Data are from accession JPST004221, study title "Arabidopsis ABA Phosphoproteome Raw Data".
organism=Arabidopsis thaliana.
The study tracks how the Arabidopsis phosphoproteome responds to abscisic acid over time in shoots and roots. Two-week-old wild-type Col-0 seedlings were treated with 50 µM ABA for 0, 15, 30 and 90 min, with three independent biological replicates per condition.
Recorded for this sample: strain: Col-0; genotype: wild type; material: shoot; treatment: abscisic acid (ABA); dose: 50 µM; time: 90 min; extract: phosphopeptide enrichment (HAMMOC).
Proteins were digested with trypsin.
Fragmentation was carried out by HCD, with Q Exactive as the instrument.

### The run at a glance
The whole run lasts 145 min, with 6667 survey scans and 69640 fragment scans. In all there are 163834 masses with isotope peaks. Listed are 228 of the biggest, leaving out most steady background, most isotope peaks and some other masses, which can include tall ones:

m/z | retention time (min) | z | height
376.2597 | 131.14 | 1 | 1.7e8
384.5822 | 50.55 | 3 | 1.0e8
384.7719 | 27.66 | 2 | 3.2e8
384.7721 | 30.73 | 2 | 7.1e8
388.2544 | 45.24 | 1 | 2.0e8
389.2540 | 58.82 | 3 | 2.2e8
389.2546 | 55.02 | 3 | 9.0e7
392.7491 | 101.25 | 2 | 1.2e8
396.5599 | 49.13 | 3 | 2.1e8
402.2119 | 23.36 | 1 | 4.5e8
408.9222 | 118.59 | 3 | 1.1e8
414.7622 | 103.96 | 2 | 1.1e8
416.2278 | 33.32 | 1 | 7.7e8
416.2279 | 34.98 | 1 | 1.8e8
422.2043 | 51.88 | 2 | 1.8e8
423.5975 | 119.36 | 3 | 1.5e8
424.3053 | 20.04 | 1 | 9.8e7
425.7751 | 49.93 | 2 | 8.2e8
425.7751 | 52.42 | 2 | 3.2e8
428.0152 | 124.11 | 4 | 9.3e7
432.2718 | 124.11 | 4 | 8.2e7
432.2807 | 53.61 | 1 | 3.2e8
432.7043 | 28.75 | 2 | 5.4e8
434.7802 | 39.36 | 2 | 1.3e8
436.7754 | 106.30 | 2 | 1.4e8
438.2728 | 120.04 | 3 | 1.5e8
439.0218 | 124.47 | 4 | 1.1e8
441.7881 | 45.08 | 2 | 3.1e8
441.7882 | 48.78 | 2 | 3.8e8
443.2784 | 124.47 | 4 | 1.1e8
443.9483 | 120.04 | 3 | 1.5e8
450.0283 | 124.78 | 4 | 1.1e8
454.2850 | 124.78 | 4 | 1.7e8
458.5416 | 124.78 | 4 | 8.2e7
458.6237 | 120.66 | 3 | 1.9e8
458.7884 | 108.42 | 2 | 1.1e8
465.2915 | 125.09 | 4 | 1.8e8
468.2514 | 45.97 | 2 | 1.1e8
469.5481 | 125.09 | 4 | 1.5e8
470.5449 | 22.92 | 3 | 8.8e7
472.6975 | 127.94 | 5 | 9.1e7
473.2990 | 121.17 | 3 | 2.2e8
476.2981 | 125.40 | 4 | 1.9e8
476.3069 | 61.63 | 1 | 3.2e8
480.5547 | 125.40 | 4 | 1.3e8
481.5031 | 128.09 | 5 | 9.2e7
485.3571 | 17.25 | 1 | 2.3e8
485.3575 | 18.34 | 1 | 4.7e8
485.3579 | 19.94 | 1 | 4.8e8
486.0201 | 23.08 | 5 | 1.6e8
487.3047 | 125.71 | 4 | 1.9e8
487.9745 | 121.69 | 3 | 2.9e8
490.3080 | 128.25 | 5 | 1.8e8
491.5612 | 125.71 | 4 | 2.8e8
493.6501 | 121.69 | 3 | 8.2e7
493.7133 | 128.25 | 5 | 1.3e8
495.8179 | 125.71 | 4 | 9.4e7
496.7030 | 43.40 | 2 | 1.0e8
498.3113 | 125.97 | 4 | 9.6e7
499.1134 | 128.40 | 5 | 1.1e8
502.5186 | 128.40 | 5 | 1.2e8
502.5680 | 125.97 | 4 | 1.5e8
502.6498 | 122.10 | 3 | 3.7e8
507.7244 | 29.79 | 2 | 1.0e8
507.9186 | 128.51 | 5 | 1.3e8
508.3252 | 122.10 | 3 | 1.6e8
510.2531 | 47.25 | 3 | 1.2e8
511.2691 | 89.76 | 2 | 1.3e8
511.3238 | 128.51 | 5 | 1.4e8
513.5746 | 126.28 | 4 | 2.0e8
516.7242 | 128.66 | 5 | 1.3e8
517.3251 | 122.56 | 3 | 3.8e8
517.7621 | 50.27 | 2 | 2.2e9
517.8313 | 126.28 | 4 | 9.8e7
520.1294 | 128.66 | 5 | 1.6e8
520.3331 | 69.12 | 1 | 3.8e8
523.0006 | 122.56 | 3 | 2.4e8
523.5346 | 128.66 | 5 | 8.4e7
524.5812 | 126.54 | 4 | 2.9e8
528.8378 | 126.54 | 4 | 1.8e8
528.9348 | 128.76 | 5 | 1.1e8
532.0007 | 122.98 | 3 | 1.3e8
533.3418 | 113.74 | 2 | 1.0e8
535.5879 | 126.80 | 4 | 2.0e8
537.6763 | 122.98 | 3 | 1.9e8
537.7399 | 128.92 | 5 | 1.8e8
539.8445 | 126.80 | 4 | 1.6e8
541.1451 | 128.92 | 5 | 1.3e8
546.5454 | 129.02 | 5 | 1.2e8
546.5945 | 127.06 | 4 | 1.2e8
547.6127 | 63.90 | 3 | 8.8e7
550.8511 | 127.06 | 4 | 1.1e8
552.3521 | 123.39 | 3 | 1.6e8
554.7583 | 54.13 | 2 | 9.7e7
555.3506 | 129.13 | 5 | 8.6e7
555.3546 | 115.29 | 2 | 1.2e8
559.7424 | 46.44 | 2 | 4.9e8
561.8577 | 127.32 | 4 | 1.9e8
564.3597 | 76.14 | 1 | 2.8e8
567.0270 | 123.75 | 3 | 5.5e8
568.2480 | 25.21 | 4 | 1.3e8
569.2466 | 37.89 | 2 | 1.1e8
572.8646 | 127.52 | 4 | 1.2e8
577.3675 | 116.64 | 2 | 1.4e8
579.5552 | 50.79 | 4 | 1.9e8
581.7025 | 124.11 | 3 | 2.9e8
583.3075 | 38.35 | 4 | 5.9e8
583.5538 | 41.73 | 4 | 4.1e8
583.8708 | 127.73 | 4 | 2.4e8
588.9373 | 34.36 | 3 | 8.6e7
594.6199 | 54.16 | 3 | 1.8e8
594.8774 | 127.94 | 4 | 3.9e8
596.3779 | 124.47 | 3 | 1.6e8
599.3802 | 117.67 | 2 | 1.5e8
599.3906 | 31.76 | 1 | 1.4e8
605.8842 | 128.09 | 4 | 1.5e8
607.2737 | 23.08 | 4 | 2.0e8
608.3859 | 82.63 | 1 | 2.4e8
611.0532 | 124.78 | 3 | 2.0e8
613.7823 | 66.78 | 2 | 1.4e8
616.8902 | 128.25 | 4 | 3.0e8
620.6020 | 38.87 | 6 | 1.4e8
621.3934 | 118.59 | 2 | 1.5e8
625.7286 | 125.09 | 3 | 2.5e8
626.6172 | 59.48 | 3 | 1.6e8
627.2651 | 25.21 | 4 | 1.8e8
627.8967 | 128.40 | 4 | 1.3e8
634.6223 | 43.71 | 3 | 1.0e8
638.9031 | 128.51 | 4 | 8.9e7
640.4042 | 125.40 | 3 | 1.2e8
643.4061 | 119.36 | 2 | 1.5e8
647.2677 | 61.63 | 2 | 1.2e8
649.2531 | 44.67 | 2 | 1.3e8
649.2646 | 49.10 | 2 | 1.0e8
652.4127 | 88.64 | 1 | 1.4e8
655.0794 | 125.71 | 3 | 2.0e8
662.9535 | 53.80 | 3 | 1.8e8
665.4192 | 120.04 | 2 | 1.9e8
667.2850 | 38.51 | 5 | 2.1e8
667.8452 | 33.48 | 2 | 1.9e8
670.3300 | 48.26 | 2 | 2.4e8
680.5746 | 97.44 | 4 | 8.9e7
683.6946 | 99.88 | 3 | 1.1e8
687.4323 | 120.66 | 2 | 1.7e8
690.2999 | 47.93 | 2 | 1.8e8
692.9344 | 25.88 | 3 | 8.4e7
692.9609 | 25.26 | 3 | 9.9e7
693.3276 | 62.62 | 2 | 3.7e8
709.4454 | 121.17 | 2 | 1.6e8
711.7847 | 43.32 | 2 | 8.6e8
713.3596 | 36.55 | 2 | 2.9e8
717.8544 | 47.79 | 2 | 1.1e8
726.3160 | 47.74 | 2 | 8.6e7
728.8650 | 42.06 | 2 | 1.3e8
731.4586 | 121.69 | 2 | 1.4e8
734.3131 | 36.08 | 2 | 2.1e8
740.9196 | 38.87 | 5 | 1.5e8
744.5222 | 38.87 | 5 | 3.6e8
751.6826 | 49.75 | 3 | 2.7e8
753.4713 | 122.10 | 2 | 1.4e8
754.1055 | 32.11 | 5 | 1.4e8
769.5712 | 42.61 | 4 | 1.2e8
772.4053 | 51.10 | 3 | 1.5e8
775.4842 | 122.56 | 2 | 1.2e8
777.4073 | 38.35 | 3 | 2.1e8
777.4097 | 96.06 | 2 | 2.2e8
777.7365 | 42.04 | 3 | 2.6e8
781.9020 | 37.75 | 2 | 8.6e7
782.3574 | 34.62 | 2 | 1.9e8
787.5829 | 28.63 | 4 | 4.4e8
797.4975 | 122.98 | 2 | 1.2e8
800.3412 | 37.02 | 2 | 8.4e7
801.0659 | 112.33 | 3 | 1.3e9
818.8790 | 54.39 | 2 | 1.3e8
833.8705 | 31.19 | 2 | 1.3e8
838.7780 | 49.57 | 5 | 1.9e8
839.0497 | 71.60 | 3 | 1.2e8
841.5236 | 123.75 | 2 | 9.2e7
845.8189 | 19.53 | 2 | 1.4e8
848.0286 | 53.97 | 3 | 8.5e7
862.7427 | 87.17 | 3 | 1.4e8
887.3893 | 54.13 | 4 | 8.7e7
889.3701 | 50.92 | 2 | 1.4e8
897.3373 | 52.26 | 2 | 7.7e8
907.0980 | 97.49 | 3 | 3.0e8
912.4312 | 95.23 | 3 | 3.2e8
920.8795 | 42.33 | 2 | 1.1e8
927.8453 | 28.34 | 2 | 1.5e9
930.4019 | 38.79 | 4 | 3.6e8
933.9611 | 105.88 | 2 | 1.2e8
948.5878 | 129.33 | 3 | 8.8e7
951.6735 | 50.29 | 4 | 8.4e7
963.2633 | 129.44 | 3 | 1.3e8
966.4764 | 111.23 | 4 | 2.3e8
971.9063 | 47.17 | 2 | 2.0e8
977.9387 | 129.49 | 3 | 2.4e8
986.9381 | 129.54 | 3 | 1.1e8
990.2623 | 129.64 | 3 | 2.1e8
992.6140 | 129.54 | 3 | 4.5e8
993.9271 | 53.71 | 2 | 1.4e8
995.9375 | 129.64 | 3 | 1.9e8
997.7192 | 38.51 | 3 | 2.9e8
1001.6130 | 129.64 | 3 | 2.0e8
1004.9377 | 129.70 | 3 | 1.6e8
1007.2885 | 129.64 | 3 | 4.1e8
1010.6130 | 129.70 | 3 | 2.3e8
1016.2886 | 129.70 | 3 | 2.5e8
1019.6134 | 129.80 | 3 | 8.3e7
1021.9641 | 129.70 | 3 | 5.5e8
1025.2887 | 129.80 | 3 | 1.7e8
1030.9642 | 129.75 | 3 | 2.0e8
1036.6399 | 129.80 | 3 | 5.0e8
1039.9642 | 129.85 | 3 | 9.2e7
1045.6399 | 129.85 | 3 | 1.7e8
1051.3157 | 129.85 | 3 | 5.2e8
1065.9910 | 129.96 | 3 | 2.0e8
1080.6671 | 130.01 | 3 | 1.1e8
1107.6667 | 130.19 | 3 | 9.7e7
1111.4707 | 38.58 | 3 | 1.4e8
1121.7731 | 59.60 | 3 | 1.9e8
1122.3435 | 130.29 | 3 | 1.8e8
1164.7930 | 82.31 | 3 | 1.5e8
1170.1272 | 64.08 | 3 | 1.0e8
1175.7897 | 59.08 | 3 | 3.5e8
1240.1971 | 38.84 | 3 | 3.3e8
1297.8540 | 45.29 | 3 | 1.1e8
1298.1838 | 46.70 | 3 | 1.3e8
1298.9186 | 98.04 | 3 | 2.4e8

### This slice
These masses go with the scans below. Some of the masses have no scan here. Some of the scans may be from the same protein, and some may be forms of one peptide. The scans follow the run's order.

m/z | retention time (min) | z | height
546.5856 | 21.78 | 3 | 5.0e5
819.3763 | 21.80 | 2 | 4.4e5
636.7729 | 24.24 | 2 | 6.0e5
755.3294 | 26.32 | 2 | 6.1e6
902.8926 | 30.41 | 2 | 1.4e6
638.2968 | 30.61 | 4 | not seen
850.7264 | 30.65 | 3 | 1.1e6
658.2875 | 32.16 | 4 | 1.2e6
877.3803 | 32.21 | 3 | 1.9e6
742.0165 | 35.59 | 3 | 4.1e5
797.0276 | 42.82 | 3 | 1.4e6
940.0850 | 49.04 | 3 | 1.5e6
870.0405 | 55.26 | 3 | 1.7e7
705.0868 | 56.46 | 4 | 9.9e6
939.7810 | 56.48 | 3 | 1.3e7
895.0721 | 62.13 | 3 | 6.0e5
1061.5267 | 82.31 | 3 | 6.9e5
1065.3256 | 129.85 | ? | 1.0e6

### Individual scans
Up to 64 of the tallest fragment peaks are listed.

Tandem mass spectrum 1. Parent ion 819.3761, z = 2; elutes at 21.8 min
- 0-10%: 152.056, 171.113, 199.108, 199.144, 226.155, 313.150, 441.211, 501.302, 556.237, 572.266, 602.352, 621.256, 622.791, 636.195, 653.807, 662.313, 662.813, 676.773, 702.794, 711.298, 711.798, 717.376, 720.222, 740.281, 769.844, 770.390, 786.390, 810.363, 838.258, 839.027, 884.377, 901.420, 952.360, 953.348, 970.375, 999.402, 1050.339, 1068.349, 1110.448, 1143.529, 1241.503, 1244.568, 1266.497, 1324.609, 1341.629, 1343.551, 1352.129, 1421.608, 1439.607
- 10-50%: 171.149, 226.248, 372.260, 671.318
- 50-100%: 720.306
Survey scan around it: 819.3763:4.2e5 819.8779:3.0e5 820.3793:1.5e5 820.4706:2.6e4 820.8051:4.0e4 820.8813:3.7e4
Fragment annotation: y3 (372.260), y4 (501.302), y5 (602.352), y6 (717.376), y7 (884.377), y8 (999.402), y10 (1241.503), y10++ (621.256), y12 (1439.607), y12++ (720.306), y13++ (769.844), b2 (199.144), b11 (1266.497), y8-H3PO4 (901.420), y10-H3PO4 (1143.529), y10-H3PO4++ (572.266), y11-H3PO4 (1244.568), y11-H3PO4++ (622.791), y12-H3PO4 (1341.629), y12-H2O (1421.608), y12-H3PO4++ (671.318), y12-H2O++ (711.298), y12-NH3++ (711.798), a2 (171.149), precursor-H3PO4++ (770.390), precursor-H2O++ (810.363), PT-CO internal (171.113), PT internal (199.108), PK internal (226.155), PTN internal (313.150), PTNQ internal (441.211), PTNQD internal (556.237)
Likeliest peptide: VVPTNQDS[Phospho]DTEPKK (confident)
Source protein: Neurofilament protein-like protein (At3g05900, F4J9K9)

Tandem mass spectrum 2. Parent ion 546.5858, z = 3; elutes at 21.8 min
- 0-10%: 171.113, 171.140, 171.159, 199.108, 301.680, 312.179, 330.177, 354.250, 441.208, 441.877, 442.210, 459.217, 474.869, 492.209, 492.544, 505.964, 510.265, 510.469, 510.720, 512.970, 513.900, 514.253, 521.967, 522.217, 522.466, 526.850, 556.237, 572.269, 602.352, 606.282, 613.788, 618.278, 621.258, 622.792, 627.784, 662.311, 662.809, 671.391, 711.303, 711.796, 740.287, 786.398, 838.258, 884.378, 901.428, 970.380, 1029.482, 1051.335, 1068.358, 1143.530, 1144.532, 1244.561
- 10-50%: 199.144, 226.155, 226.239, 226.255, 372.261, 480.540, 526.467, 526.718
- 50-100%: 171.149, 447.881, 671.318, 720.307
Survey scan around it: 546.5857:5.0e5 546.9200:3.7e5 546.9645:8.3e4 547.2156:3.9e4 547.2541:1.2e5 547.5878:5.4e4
Same neutral mass as scan 1, in a different charge state and at about the same time. Recurring here: that scan's b2, y3, y5, y7, y10++ and y12++.
Fragment annotation: y3 (372.261), y5 (602.352), y5++ (301.680), y7 (884.378), y10++ (621.258), y12++ (720.307), y12+++ (480.540), b2 (199.144), y3-H2O (354.250), y7-H3PO4 (786.398), y8-H3PO4 (901.428), y9-H3PO4 (1029.482), y10-H3PO4 (1143.530), y10-H3PO4++ (572.269), y11-H3PO4++ (622.792), y12-H3PO4++ (671.318), y12-H2O++ (711.303), y12-NH3++ (711.796), a2 (171.149), PT-CO internal (171.113), PT internal (199.108), PK internal (226.155), PTNQ internal (441.208), PTNQD internal (556.237), y10-H3PO4 iso1 (1144.532)
Likeliest peptide: VVPTNQDS[Phospho]DTEPKK (confident)
Source protein: Neurofilament protein-like protein (At3g05900, F4J9K9)

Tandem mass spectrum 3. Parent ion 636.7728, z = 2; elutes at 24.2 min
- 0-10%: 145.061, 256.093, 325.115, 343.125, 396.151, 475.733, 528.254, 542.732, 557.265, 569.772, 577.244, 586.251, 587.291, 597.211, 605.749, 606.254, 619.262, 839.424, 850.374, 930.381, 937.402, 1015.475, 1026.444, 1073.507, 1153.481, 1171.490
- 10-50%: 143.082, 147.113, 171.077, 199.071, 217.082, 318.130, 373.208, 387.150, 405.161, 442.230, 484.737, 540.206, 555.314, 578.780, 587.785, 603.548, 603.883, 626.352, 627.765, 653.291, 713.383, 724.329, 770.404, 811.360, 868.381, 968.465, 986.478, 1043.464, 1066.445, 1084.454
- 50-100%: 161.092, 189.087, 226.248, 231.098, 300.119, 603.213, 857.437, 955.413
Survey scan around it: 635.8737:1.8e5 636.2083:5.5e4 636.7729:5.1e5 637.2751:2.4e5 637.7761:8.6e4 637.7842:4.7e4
Fragment annotation: y1 (147.113), y3 (373.208), y4 (540.206), y5 (653.291), y6 (724.329), y7 (811.360), y8 (868.381), y9 (955.413), y10 (1084.454), y10++ (542.732), y11 (1171.490), y11++ (586.251), b2 (189.087), b3 (318.130), b4 (405.161), y4-H3PO4 (442.230), y5-H3PO4 (555.314), y6-H3PO4 (626.352), y7-H3PO4 (713.383), y8-H3PO4 (770.404), y8-H2O (850.374), y9-H3PO4 (857.437), y9-H2O (937.402), y10-H3PO4 (986.478), y10-H2O (1066.445), y11-H3PO4 (1073.507), y11-H2O (1153.481), y11-H2O++ (577.244), b2-H2O (171.077), b3-H2O (300.119), b4-H2O (387.150), a2 (161.092), precursor-H3PO4++ (587.785), precursor-H2O++ (627.765), SG internal (145.061), SE-H2O internal (199.071), SE internal (217.082)
Likeliest peptide: TSESGSALS[Phospho]PEK (confident)
Source protein: Neurofilament protein-like protein (At3g05900, F4J9K9)

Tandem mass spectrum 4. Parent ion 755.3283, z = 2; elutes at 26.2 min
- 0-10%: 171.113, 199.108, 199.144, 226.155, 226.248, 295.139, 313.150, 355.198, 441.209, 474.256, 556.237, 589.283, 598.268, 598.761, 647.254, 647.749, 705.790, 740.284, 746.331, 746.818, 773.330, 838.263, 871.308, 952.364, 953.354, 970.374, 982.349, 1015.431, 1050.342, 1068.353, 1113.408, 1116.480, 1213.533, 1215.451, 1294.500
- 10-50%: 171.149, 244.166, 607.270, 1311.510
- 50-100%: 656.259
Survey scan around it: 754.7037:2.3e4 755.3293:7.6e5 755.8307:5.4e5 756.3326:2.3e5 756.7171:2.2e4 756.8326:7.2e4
Compared with scan 2, this peptide measures about 128.09 Da lighter. Shared peaks include scan 2's b2. Shifted by that mass, divided by the ion's charge: scan 2's y3 to 244.166 (y2 here), y5 to 474.256 (y4 here), y12++ to 656.259 (y11++ here).
Fragment annotation: y2 (244.166), y4 (474.256), y5 (589.283), y7 (871.308), y9 (1113.408), y11 (1311.510), y11++ (656.259), y12++ (705.790), b2 (199.144), y2-H2O (226.155), y3-H2O (355.198), y7-H3PO4 (773.330), y8-NH3 (982.349), y9-H3PO4 (1015.431), y10-H3PO4 (1116.480), y11-H3PO4 (1213.533), y11-H3PO4++ (607.270), y11-H2O++ (647.254), y11-NH3++ (647.749), a2 (171.149), precursor-NH3++ (746.818), PT-CO internal (171.113), PT internal (199.108), PTN-H2O internal (295.139), PTN internal (313.150), PTNQ internal (441.209), PTNQD internal (556.237)
Likeliest peptide: VVPTNQDS[Phospho]DTEPK (confident)
Source protein: Neurofilament protein-like protein (At3g05900, F4J9K9)

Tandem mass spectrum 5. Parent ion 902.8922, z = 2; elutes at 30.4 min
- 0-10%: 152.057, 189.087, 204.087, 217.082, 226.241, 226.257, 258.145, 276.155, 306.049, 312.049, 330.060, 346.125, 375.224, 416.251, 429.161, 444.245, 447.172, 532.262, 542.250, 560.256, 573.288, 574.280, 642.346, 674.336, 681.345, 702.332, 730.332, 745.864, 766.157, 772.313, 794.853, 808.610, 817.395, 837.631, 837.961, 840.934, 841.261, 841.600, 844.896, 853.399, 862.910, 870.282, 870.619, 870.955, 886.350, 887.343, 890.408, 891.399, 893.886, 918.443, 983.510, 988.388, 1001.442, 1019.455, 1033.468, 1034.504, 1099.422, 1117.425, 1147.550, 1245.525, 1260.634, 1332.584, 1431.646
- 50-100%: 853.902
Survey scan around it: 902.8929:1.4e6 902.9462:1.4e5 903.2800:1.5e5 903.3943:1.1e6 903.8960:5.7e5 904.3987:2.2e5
Fragment annotation: y2 (276.155), y3 (375.224), y6 (772.313), y7 (887.343), y8 (988.388), y9 (1117.425), y10 (1245.525), y12++ (730.332), y13++ (794.853), b2 (217.082), b3 (346.125), b4 (447.172), b5 (560.256), b7 (817.395), b8 (918.443), b9 (1033.468), y2-H2O (258.145), y4-H3PO4 (444.245), y5-H3PO4 (573.288), y6-H3PO4 (674.336), y8-H3PO4 (890.408), y9-H3PO4 (1019.455), y9-H2O (1099.422), y10-H3PO4 (1147.550), y10-H3PO4++ (574.280), y11-H3PO4 (1260.634), y12-H3PO4++ (681.345), y13-H3PO4++ (745.864), b4-H2O (429.161), b5-H2O (542.250), b12-H3PO4 (1332.584), b13-H3PO4 (1431.646), a2 (189.087), a5 (532.262), precursor-H3PO4++ (853.902), precursor-H2O++ (893.886)
Likeliest peptide: SEETLKETDTES[Phospho]VEK (probable); else SEETLKETDT[Phospho]ESVEK (unlikely)
Positional isomers that this scan does not fully resolve.
Source protein: Neurofilament protein-like protein (At3g05900, F4J9K9)

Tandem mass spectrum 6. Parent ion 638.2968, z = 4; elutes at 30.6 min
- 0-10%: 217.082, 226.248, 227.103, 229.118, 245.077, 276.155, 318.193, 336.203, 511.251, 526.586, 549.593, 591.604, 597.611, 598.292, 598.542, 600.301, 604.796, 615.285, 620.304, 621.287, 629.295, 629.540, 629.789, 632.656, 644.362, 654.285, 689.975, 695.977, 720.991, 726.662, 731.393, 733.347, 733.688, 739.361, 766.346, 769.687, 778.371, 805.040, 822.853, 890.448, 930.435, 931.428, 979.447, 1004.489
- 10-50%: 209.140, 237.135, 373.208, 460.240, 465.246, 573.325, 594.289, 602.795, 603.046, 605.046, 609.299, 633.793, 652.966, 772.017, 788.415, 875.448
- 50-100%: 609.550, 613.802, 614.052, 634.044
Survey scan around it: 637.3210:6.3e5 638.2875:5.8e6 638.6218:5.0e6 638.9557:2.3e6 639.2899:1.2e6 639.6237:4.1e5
Fragment annotation: y2 (276.155), y3 (373.208), y4 (460.240), y5 (573.325), y6 (644.362), y7 (731.393), y8 (788.415), y9 (875.448), y10 (1004.489), y15++ (822.853), y16+++ (591.604), y18+++ (652.966), y19+++ (695.977), y21+++ (772.017), y22+++ (805.040), b2 (237.135), b3 (336.203), b4 (465.246), b5 (594.289), b7 (778.371), b9++ (511.251), b20+++ (726.662), b3-H2O (318.193), a2 (209.140), precursor-H3PO4++++ (613.802), precursor-H2O++++ (633.793), precursor-NH3++++ (634.044), ES internal (217.082), EP internal (227.103), VE internal (229.118), DE internal (245.077), precursor-H3PO4++++ iso1 (614.052)
Likeliest peptide: HVVEEPSKDEKTS[Phospho]ESGSALSPEK (possible); else HVVEEPSKDEKT[Phospho]SESGSALSPEK (unlikely)
Positional isomers that this scan does not fully resolve.
Source protein: Neurofilament protein-like protein (At3g05900, F4J9K9)

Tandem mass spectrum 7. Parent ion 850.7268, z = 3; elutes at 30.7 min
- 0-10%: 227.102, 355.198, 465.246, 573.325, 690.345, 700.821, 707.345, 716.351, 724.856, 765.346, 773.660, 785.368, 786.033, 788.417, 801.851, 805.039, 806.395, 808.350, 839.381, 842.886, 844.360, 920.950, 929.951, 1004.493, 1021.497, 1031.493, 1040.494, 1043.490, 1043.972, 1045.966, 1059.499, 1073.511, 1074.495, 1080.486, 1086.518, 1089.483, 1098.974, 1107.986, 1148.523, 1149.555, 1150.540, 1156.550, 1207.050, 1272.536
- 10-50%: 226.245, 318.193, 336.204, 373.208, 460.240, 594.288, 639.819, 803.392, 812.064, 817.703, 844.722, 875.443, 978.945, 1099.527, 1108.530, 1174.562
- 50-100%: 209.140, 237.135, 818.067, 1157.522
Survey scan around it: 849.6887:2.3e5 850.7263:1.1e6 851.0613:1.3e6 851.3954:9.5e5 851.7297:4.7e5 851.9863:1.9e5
Fragment annotation: y3 (373.208), y4 (460.240), y5 (573.325), y8 (788.417), y9 (875.443), y10 (1004.493), y12 (1272.536), y13++ (700.821), y14++ (765.346), y18++ (978.945), y20++ (1107.986), y21++ (1157.522), y22++ (1207.050), y22+++ (805.039), b2 (237.135), b3 (336.204), b4 (465.246), b5 (594.288), b9 (1021.497), b10 (1150.540), b11++ (639.819), b12++ (690.345), b19++ (1045.966), b20++ (1089.483), y3-H2O (355.198), y11-H3PO4 (1073.511), y12-H3PO4 (1174.562), y14-H3PO4++ (716.351), y18-H3PO4++ (929.951), y20-H2O++ (1098.974), y21-H3PO4++ (1108.530), y21-H2O++ (1148.523), b3-H2O (318.193), b13-H3PO4++ (724.856), b20-H3PO4++ (1040.494), b20-H2O++ (1080.486), a2 (209.140), precursor-H3PO4+++ (818.067), precursor-H2O+++ (844.722), EP internal (227.102)
Likeliest peptide: HVVEEPSKDEKTS[Phospho]ESGSALSPEK (probable)
Source protein: Neurofilament protein-like protein (At3g05900, F4J9K9)

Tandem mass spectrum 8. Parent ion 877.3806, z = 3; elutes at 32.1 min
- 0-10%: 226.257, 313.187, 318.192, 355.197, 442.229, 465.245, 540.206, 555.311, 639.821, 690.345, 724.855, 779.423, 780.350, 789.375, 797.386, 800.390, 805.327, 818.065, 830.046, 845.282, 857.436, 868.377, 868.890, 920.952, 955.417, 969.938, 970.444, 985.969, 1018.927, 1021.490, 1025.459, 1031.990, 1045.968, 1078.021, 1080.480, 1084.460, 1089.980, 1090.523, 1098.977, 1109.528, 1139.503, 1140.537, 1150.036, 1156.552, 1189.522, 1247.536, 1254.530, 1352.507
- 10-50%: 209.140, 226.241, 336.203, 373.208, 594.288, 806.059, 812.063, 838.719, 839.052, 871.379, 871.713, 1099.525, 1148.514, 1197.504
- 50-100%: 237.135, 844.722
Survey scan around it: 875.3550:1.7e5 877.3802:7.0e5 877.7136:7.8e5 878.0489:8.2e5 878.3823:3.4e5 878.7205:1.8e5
Compared with scan 7, the neutral mass is about 79.96 Da heavier. Recurring here: that scan's b3, b4, b5, b9, b11++, b12++, b19++ and y3. Moved by the same mass: that scan's y4 to 540.206, y8 to 868.377, y9 to 955.417, y10 to 1084.460, y12 to 1352.507.
Fragment annotation: y3 (373.208), y4 (540.206), y8 (868.377), y9 (955.417), y10 (1084.460), y12 (1352.507), y14++ (805.327), y18++ (1018.927), y21++ (1197.504), b2 (237.135), b3 (336.203), b4 (465.245), b5 (594.288), b9 (1021.490), b11++ (639.821), b12++ (690.345), b19++ (1045.968), y3-H2O (355.197), y4-H3PO4 (442.229), y5-H3PO4 (555.311), y9-H3PO4 (857.436), y12-H3PO4 (1254.530), y18-H3PO4++ (969.938), y20-H3PO4++ (1098.977), y21-H3PO4++ (1148.514), b3-H2O (318.192), b13-H3PO4++ (724.855), b14-H3PO4++ (789.375), b20-H3PO4++ (1080.480), a2 (209.140), precursor-H3PO4+++ (844.722), precursor-H2O+++ (871.379), precursor-NH3+++ (871.713), PSK internal (313.187), y18-H3PO4++ iso1 (970.444)
Likeliest peptide: HVVEEPSKDEKTS[Phospho]ESGSALS[Phospho]PEK (probable)
Source protein: Neurofilament protein-like protein (At3g05900, F4J9K9)

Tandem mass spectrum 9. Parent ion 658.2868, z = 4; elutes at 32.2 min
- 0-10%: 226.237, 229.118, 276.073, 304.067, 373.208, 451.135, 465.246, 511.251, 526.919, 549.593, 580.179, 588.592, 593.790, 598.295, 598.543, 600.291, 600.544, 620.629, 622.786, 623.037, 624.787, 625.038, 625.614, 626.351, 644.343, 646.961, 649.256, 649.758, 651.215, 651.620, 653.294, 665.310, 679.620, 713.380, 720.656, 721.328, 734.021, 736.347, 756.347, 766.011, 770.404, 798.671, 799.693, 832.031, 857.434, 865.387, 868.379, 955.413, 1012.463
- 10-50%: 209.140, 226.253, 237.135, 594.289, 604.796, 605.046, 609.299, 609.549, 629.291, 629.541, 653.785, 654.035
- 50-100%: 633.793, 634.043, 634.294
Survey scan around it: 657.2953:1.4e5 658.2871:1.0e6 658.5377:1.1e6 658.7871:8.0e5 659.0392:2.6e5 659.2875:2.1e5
Same neutral mass as scan 8, at another charge and at about the same time. Shared peaks include that scan's b2, b4, b5, y3, y8 and y9.
Fragment annotation: y3 (373.208), y5 (653.294), y8 (868.379), y9 (955.413), y18+++ (679.620), y21+++ (798.671), b2 (237.135), b4 (465.246), b5 (594.289), b9++ (511.251), y6-H3PO4 (626.351), y7-H3PO4 (713.380), y8-H3PO4 (770.404), y9-H3PO4 (857.434), a2 (209.140), precursor-H3PO4++++ (633.793), precursor-H2O++++ (653.785), precursor-NH3++++ (654.035), precursor-H3PO4++++ iso1 (634.043), precursor-H3PO4++++ iso2 (634.294)
Likeliest peptide: HVVEEPSKDEKTS[Phospho]ESGSALS[Phospho]PEK (possible); else HVVEEPSKDEKT[Phospho]SESGSALS[Phospho]PEK (unlikely); else HVVEEPS[Phospho]KDEKTSESGSALS[Phospho]PEK (unlikely)
Positional isomers that this scan does not fully resolve.
Source protein: Neurofilament protein-like protein (At3g05900, F4J9K9)

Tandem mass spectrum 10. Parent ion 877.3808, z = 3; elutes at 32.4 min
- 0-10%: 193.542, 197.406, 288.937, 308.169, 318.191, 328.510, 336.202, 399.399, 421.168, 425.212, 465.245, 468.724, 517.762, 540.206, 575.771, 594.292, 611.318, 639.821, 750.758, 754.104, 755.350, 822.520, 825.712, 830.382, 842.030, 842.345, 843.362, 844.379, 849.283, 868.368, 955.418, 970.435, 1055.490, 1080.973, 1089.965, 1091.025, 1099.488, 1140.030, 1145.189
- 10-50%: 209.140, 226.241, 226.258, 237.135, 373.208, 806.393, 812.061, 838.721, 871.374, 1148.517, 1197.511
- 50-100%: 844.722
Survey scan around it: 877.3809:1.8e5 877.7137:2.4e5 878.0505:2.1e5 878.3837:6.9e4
The same precursor as scan 8 and at about the same time. The peaks in common include that scan's b3, b4, b5, b11++, y3, y4, y9 and y21++.
Fragment annotation: y3 (373.208), y4 (540.206), y9 (955.418), y21++ (1197.511), b2 (237.135), b3 (336.202), b4 (465.245), b5 (594.292), b10++ (575.771), b11++ (639.821), y21-H3PO4++ (1148.517), b3-H2O (318.191), a2 (209.140), precursor-H3PO4+++ (844.722), precursor-H2O+++ (871.374)
Likeliest peptide: HVVEEPSKDEKTS[Phospho]ESGSALS[Phospho]PEK (possible); else HVVEEPSKDEKT[Phospho]SESGSALS[Phospho]PEK (unlikely); else HVVEEPSKDEKTSES[Phospho]GSALS[Phospho]PEK (unlikely)
Positional isomers that this scan does not fully resolve.
Source protein: Neurofilament protein-like protein (At3g05900, F4J9K9)

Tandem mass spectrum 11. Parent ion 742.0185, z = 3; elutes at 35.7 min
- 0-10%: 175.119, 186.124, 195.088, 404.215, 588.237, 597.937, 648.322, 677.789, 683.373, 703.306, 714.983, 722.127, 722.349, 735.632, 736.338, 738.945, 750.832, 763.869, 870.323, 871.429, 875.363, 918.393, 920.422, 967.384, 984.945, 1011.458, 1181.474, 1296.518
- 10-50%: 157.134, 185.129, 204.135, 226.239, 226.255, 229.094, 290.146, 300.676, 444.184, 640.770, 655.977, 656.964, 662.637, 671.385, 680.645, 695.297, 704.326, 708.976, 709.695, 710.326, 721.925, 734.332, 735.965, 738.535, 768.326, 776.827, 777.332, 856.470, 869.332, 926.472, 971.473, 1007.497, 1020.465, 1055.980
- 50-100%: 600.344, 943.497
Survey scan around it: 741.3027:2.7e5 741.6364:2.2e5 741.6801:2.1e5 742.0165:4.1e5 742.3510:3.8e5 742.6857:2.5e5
Fragment annotation: y2 (204.135), y4 (404.215), y6++ (300.676), y16++ (920.422), y17++ (984.945), y17+++ (656.964), y18++ (1020.465), y18+++ (680.645), y19++ (1055.980), y19+++ (704.326), b2 (185.129), b13++ (722.349), y2-H2O (186.124), y7-H3PO4 (683.373), y16-H3PO4++ (871.429), y18-H3PO4++ (971.473), y18-H2O++ (1011.458), b14-H3PO4++ (763.869), a2 (157.134), precursor-NH3+++ (736.338)
Likeliest peptide: LAAEDENIKKDTDT[Phospho]PVAEGK (likely); else LAAEDENIKKDT[Phospho]DTPVAEGK (unlikely)
Positional isomers that this scan does not fully resolve.
Source protein: Neurofilament protein-like protein (At3g05900, F4J9K9)

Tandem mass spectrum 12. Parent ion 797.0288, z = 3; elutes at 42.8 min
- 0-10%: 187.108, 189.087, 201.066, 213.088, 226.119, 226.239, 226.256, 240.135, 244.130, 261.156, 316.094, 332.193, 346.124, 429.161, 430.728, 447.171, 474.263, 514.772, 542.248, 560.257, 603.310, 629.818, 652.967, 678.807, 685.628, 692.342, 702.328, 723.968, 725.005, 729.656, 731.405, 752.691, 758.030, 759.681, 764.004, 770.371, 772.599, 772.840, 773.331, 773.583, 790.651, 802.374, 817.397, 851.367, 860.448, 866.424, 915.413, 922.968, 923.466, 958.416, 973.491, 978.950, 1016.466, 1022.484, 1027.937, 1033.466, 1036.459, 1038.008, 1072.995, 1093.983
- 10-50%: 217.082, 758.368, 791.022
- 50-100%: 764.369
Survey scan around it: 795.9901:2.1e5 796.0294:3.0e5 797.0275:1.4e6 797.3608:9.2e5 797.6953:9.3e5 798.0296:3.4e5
Against scan 5, the neutral mass is about 584.29 Da heavier. Recurring here: that scan's b2, b3, b4, b5, b7 and b9. Moved by the same mass, divided by the ion's charge: that scan's y2 to 860.448 (y8 here), y12++ to 1022.484 (y18++ here).
Fragment annotation: y2 (261.156), y3 (332.193), y5 (474.263), y6 (603.310), y7 (731.405), y8 (860.448), y8++ (430.728), y12++ (678.807), y15++ (851.367), y16++ (915.413), y18++ (1022.484), y19+++ (725.005), b2 (217.082), b3 (346.124), b4 (447.171), b5 (560.257), b7 (817.397), b9 (1033.466), b16++ (958.416), y2-NH3 (244.130), y10-H3PO4++ (514.772), y12-H3PO4++ (629.818), y15-H3PO4++ (802.374), y16-H3PO4++ (866.424), y17-H3PO4++ (922.968), y18-H3PO4++ (973.491), y19-H3PO4++ (1038.008), b4-H2O (429.161), b5-H2O (542.248), b20-H3PO4++ (1072.995), a2 (189.087), precursor-H3PO4+++ (764.369), precursor-H2O+++ (791.022), y17-H3PO4++ iso1 (923.466)
Likeliest peptide: SEETLKETDTES[Phospho]VEKEAAANK (probable); else SEETLKETDT[Phospho]ESVEKEAAANK (unlikely)
Positional isomers that this scan does not fully resolve.
Source protein: Neurofilament protein-like protein (At3g05900, F4J9K9)

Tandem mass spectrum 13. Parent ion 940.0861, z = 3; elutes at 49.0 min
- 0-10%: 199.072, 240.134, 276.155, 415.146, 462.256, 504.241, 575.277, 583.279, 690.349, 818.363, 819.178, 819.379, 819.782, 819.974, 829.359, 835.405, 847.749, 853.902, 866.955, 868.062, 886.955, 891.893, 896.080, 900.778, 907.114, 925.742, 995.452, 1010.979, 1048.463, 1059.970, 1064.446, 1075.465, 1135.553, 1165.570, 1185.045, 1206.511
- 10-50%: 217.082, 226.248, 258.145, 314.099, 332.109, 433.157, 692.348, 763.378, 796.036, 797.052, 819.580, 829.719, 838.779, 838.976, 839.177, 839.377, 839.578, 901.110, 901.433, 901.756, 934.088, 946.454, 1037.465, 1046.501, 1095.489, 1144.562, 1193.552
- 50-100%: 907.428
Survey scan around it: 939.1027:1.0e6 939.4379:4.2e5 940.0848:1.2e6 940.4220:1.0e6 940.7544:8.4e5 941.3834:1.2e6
Fragment annotation: y2 (276.155), y4 (462.256), y6 (692.348), y9 (1037.465), y10++ (583.279), y12++ (690.349), y17++ (995.452), y18++ (1059.970), y19++ (1095.489), y21++ (1193.552), y22+++ (829.719), y23+++ (868.062), b2 (217.082), b3 (332.109), b4 (433.157), b8 (829.359), y2-H2O (258.145), y15-H3PO4++ (853.902), y17-H3PO4++ (946.454), y18-H3PO4++ (1010.979), y19-H3PO4++ (1046.501), y21-H3PO4++ (1144.562), y21-NH3++ (1185.045), b2-H2O (199.072), b3-H2O (314.099), b4-H2O (415.146), precursor-H3PO4+++ (907.428), precursor-H2O+++ (934.088)
Likeliest peptide: DTDTPVAEGKS[Phospho]EETLKETDTESVEK (probable); else DTDTPVAEGKSEET[Phospho]LKETDTESVEK (unlikely)
Positional isomers that this scan does not fully resolve.
Source protein: Neurofilament protein-like protein (At3g05900, F4J9K9)

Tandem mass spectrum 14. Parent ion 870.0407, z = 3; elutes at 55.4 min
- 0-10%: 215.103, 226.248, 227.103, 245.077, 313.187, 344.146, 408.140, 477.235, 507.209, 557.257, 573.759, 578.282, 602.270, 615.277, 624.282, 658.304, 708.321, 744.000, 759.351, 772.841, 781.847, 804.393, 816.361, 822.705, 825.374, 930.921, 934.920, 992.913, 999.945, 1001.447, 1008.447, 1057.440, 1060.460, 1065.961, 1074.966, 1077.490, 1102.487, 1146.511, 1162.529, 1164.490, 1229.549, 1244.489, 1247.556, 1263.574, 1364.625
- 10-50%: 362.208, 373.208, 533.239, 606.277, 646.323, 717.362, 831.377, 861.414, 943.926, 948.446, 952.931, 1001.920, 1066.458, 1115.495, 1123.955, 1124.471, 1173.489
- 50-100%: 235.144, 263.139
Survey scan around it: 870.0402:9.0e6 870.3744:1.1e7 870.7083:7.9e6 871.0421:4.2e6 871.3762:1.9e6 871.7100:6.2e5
Fragment annotation: y3 (373.208), y4 (533.239), y5 (646.323), y6 (717.362), y7 (804.393), y8 (861.414), y9 (948.446), y10 (1077.490), y11 (1244.489), y18++ (1001.920), y20++ (1123.955), y21++ (1173.489), b2 (263.139), b3 (362.208), b4 (477.235), b5 (606.277), b10 (1162.529), b11 (1263.574), b12 (1364.625), y10-NH3 (1060.460), y11-H3PO4 (1146.511), y11-H3PO4++ (573.759), y12-H3PO4 (1247.556), y12-H3PO4++ (624.282), y18-H3PO4++ (952.931), y18-H2O++ (992.913), y19-H2O++ (1057.440), y20-H3PO4++ (1074.966), y21-H2O++ (1164.490), b14-H3PO4++ (781.847), a2 (235.144), a5 (578.282), VD internal (215.103), EP internal (227.103), DE internal (245.077), PSK internal (313.187), VDE internal (344.146), PSKDE internal (557.257), PSKDET internal (658.304)
Likeliest peptide: YVVDEPSKDETTS[Phospho]ESGSALC[Carbamidomethyl]PEK (confident)
Source protein: Neurofilament protein-like protein (At3g05900, F4J9K9)

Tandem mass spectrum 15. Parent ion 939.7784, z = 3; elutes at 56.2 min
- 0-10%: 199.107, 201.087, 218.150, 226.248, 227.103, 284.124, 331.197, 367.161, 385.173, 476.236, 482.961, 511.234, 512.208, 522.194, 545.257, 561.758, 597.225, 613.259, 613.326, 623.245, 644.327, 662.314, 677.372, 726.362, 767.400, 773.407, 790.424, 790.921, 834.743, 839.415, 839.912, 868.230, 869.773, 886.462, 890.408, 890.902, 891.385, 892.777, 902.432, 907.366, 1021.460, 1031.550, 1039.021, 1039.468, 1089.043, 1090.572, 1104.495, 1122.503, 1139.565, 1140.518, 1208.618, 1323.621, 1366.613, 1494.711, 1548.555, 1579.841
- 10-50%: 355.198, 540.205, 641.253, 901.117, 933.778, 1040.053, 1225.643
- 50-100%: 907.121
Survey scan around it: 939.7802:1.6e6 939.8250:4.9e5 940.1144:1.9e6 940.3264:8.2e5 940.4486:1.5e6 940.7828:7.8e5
Fragment annotation: y2 (218.150), y4 (476.236), y11 (1323.621), y11++ (662.314), y12++ (726.362), y14++ (839.415), y19++ (1089.043), y20++ (1139.565), y22+++ (834.743), b2 (201.087), b5 (540.205), b6 (641.253), b10 (1039.468), b11 (1140.518), b13 (1366.613), b14 (1494.711), y5-H3PO4 (545.257), y6-H3PO4 (644.327), y8-H3PO4 (886.462), y11-H3PO4 (1225.643), y11-H3PO4++ (613.326), y12-H3PO4++ (677.372), y14-H3PO4 (1579.841), y14-H3PO4++ (790.424), y19-H3PO4++ (1040.053), y20-H3PO4++ (1090.572), b5-H2O (522.194), b6-H2O (623.245), b10-H2O (1021.460), b10-H2O++ (511.234), b11-H2O (1122.503), b11-H2O++ (561.758), a5 (512.208), a6 (613.259), precursor-H3PO4+++ (907.121), precursor-H2O+++ (933.778), TP internal (199.107), PE internal (227.103), PEK internal (355.198), y14-H3PO4++ iso1 (790.921), y14++ iso1 (839.912)
Likeliest peptide: [Acetyl]-ASDSHTPTVTTPEKPLENKVS[Phospho]EEAK (confident)
Source protein: Neurofilament protein-like protein (At3g05900, F4J9K9)

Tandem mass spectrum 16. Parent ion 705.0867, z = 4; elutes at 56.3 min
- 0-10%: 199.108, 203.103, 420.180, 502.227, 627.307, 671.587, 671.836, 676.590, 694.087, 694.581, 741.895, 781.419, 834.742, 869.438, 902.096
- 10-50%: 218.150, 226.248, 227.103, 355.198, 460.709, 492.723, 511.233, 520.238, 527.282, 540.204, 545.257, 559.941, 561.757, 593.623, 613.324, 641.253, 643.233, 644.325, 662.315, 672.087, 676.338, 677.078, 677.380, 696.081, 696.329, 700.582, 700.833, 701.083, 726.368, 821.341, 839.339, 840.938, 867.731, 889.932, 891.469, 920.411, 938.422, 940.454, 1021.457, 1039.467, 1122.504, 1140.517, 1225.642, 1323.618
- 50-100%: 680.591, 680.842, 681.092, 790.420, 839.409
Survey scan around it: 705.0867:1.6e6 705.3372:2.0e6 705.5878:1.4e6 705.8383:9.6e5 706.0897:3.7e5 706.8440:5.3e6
Same neutral mass as scan 15, in a different charge state and at about the same time. Shared peaks include scan 15's b6, b10, b11, y2, y11, y11++, y14++ and y22+++.
Fragment annotation: y2 (218.150), y5 (643.233), y8++ (492.723), y11 (1323.618), y11++ (662.315), y14++ (839.409), y14+++ (559.941), y15++ (889.932), y15+++ (593.623), y16++ (940.454), y16+++ (627.307), y22+++ (834.742), y24+++ (902.096), b5 (540.204), b6 (641.253), b8++ (420.180), b9 (938.422), b10 (1039.467), b10++ (520.238), b11 (1140.517), y5-H3PO4 (545.257), y6-H3PO4 (644.325), y11-H3PO4 (1225.642), y11-H3PO4++ (613.324), y13-H3PO4++ (741.895), y14-H3PO4++ (790.420), y15-H3PO4++ (840.938), y16-H3PO4++ (891.469), b8-H2O (821.341), b9-H2O (920.411), b9-H2O++ (460.709), b10-H2O (1021.457), b10-H2O++ (511.233), b11-H2O (1122.504), b11-H2O++ (561.757), precursor-H3PO4++++ (680.591), precursor-H2O++++ (700.582), precursor-NH3++++ (700.833), TP internal (199.108), TT internal (203.103), PE internal (227.103), PEK internal (355.198), precursor-H3PO4++++ iso1 (680.842), precursor-H3PO4++++ iso2 (681.092), precursor-NH3++++ iso1 (701.083)
Likeliest peptide: [Acetyl]-ASDSHTPTVTTPEKPLENKVS[Phospho]EEAK (confident)
Source protein: Neurofilament protein-like protein (At3g05900, F4J9K9)

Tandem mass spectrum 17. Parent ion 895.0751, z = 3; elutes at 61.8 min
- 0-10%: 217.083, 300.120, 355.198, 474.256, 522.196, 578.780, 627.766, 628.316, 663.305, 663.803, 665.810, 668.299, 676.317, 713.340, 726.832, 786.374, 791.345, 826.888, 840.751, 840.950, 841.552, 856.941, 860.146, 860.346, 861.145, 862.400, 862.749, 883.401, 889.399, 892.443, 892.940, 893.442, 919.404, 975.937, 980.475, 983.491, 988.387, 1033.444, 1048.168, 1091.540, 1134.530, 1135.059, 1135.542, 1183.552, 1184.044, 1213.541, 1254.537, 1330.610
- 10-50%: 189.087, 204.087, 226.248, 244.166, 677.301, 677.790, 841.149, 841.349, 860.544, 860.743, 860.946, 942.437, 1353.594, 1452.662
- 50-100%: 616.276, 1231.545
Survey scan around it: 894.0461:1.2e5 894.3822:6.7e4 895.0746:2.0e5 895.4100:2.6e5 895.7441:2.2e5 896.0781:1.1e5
Fragment annotation: y2 (244.166), y4 (474.256), y6 (676.317), y7 (791.345), y8 (919.404), y9 (1033.444), y11 (1231.545), y11++ (616.276), y12 (1330.610), y12++ (665.810), y16++ (892.443), y17++ (975.937), y22++ (1183.552), b2 (189.087), b12 (1254.537), b12++ (627.766), b13 (1353.594), b13++ (677.301), b14 (1452.662), b14++ (726.832), y3-H2O (355.198), y11-H2O (1213.541), y18-H3PO4++ (983.491), b3-H2O (300.120), b12-H3PO4++ (578.780), b13-H3PO4++ (628.316), b13-H2O++ (668.299), precursor-NH3+++ (889.399), SE internal (217.083), S[Phospho]PEK internal (522.196), y16++ iso1 (892.940), y16++ iso2 (893.442), y22++ iso1 (1184.044)
Likeliest peptide: TSESGSALS[Phospho]PEKVVPTNQDSDTEPK (confident)
Source protein: Neurofilament protein-like protein (At3g05900, F4J9K9)

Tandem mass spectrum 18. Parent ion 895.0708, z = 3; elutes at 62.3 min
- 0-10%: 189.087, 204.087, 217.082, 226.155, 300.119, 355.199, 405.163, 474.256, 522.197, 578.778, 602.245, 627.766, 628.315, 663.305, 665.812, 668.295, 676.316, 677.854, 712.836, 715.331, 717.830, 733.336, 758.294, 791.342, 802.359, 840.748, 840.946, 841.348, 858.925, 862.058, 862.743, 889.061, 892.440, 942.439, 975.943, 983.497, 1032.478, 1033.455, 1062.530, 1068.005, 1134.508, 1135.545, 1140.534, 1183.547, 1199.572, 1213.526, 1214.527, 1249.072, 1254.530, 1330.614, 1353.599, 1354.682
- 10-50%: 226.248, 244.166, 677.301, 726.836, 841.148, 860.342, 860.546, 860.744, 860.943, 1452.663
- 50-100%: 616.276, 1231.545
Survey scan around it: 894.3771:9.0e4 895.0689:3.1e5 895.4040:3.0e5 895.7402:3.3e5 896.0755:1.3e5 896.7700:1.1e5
Same precursor as scan 17 and at about the same time. Shared peaks include scan 17's y7, y11, y11++, y12, y12++, y16++, y17++ and y22++.
Fragment annotation: y2 (244.166), y4 (474.256), y6 (676.316), y7 (791.342), y11 (1231.545), y11++ (616.276), y12 (1330.614), y12++ (665.812), y16++ (892.440), y17++ (975.943), y18++ (1032.478), y19++ (1068.005), y22++ (1183.547), b2 (189.087), b4 (405.163), b8 (733.336), b12 (1254.530), b12++ (627.766), b13 (1353.599), b13++ (677.301), b14 (1452.663), b14++ (726.836), y2-H2O (226.155), y3-H2O (355.199), y11-H2O (1213.526), y11-NH3 (1214.527), y18-H3PO4++ (983.497), y20-H3PO4++ (1062.530), b3-H2O (300.119), b7-H2O (602.245), b9-H3PO4 (802.359), b12-H3PO4++ (578.778), b13-H3PO4++ (628.315), b13-H2O++ (668.295), b14-H3PO4 (1354.682), b14-H3PO4++ (677.854), b14-H2O++ (717.830), precursor-H2O+++ (889.061), SE internal (217.082), S[Phospho]PEK internal (522.197)
Likeliest peptide: TSESGSALS[Phospho]PEKVVPTNQDSDTEPK (confident)
Source protein: Neurofilament protein-like protein (At3g05900, F4J9K9)

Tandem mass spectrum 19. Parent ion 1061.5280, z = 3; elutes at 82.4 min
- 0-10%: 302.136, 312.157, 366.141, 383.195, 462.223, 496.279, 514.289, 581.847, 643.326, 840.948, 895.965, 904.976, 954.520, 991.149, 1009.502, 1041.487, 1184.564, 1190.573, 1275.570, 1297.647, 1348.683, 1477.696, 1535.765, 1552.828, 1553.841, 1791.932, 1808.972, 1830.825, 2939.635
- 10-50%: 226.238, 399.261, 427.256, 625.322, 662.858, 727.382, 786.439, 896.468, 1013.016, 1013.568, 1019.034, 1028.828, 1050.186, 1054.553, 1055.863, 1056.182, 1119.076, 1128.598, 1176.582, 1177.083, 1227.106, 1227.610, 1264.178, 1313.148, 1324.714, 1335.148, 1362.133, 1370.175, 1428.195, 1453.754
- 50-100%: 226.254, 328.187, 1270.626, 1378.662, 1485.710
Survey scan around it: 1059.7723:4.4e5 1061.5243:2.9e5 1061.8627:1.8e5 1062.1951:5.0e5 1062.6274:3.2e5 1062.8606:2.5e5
Fragment annotation: y4 (462.223), y7 (786.439), y9 (1013.568), y10 (1128.598), y12 (1324.714), y12++ (662.858), y13 (1453.754), y13++ (727.382), y14 (1552.828), y15++ (840.948), y16++ (904.976), y17++ (954.520), y18++ (1019.034), y19++ (1054.553), y20++ (1119.076), y21++ (1176.582), y22++ (1227.106), y23++ (1270.626), y24++ (1335.148), y25++ (1378.662), y26++ (1428.195), y27++ (1485.710), b3 (328.187), b4 (427.256), b5 (514.289), b6 (643.326), b12 (1275.570), y16-NH3 (1791.932), y16-H2O++ (895.965), b5-H2O (496.279), b6-H2O (625.322), a4 (399.261), precursor-NH3+++ (1055.863), DVS internal (302.136), PVD internal (312.157), y21++ iso1 (1177.083), y22++ iso1 (1227.610), y14 iso1 (1553.841)
Likeliest peptide: IVDVSESTDEAEVQQVEPVDVQPVKDAEK (confident)
Source protein: Neurofilament protein-like protein (At3g05900, F4J9K9)

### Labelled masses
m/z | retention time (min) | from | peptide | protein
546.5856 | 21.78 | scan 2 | VVPTNQDS[Phospho]DTEPKK | Neurofilament protein-like protein (F4J9K9)
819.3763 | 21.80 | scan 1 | VVPTNQDS[Phospho]DTEPKK | Neurofilament protein-like protein (F4J9K9)
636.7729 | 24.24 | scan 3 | TSESGSALS[Phospho]PEK | Neurofilament protein-like protein (F4J9K9)
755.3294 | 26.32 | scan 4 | VVPTNQDS[Phospho]DTEPK | Neurofilament protein-like protein (F4J9K9)
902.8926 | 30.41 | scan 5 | SEETLKETDTES[Phospho]VEK (site uncertain) | Neurofilament protein-like protein (F4J9K9)
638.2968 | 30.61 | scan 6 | HVVEEPSKDEKTS[Phospho]ESGSALSPEK (site uncertain) | Neurofilament protein-like protein (F4J9K9)
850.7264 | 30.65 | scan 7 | HVVEEPSKDEKTS[Phospho]ESGSALSPEK | Neurofilament protein-like protein (F4J9K9)
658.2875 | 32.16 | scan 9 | HVVEEPSKDEKTS[Phospho]ESGSALS[Phospho]PEK (site uncertain) | Neurofilament protein-like protein (F4J9K9)
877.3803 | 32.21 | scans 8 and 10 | HVVEEPSKDEKTS[Phospho]ESGSALS[Phospho]PEK | Neurofilament protein-like protein (F4J9K9)
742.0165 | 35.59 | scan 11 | LAAEDENIKKDTDT[Phospho]PVAEGK (site uncertain) | Neurofilament protein-like protein (F4J9K9)
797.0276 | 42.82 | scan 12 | SEETLKETDTES[Phospho]VEKEAAANK (site uncertain) | Neurofilament protein-like protein (F4J9K9)
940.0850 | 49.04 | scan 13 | DTDTPVAEGKS[Phospho]EETLKETDTESVEK (site uncertain) | Neurofilament protein-like protein (F4J9K9)
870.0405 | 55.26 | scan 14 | YVVDEPSKDETTS[Phospho]ESGSALC[Carbamidomethyl]PEK | Neurofilament protein-like protein (F4J9K9)
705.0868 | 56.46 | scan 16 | [Acetyl]-ASDSHTPTVTTPEKPLENKVS[Phospho]EEAK | Neurofilament protein-like protein (F4J9K9)
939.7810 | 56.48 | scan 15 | [Acetyl]-ASDSHTPTVTTPEKPLENKVS[Phospho]EEAK | Neurofilament protein-like protein (F4J9K9)
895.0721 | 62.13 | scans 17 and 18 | TSESGSALS[Phospho]PEKVVPTNQDSDTEPK | Neurofilament protein-like protein (F4J9K9)
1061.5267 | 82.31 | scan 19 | IVDVSESTDEAEVQQVEPVDVQPVKDAEK | Neurofilament protein-like protein (F4J9K9)
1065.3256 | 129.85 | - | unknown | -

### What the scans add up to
- Scans 1, 2, 3, 4, 5, 6, 7, 8, 9, 10, 11, 12, 13, 14, 15, 16, 17, 18 and 19: 12 peptides of Neurofilament protein-like protein (At3g05900, F4J9K9). These scans cover residues 2-26, 150-178, 412-434, 470-506 and 551-591 of its 673 residues.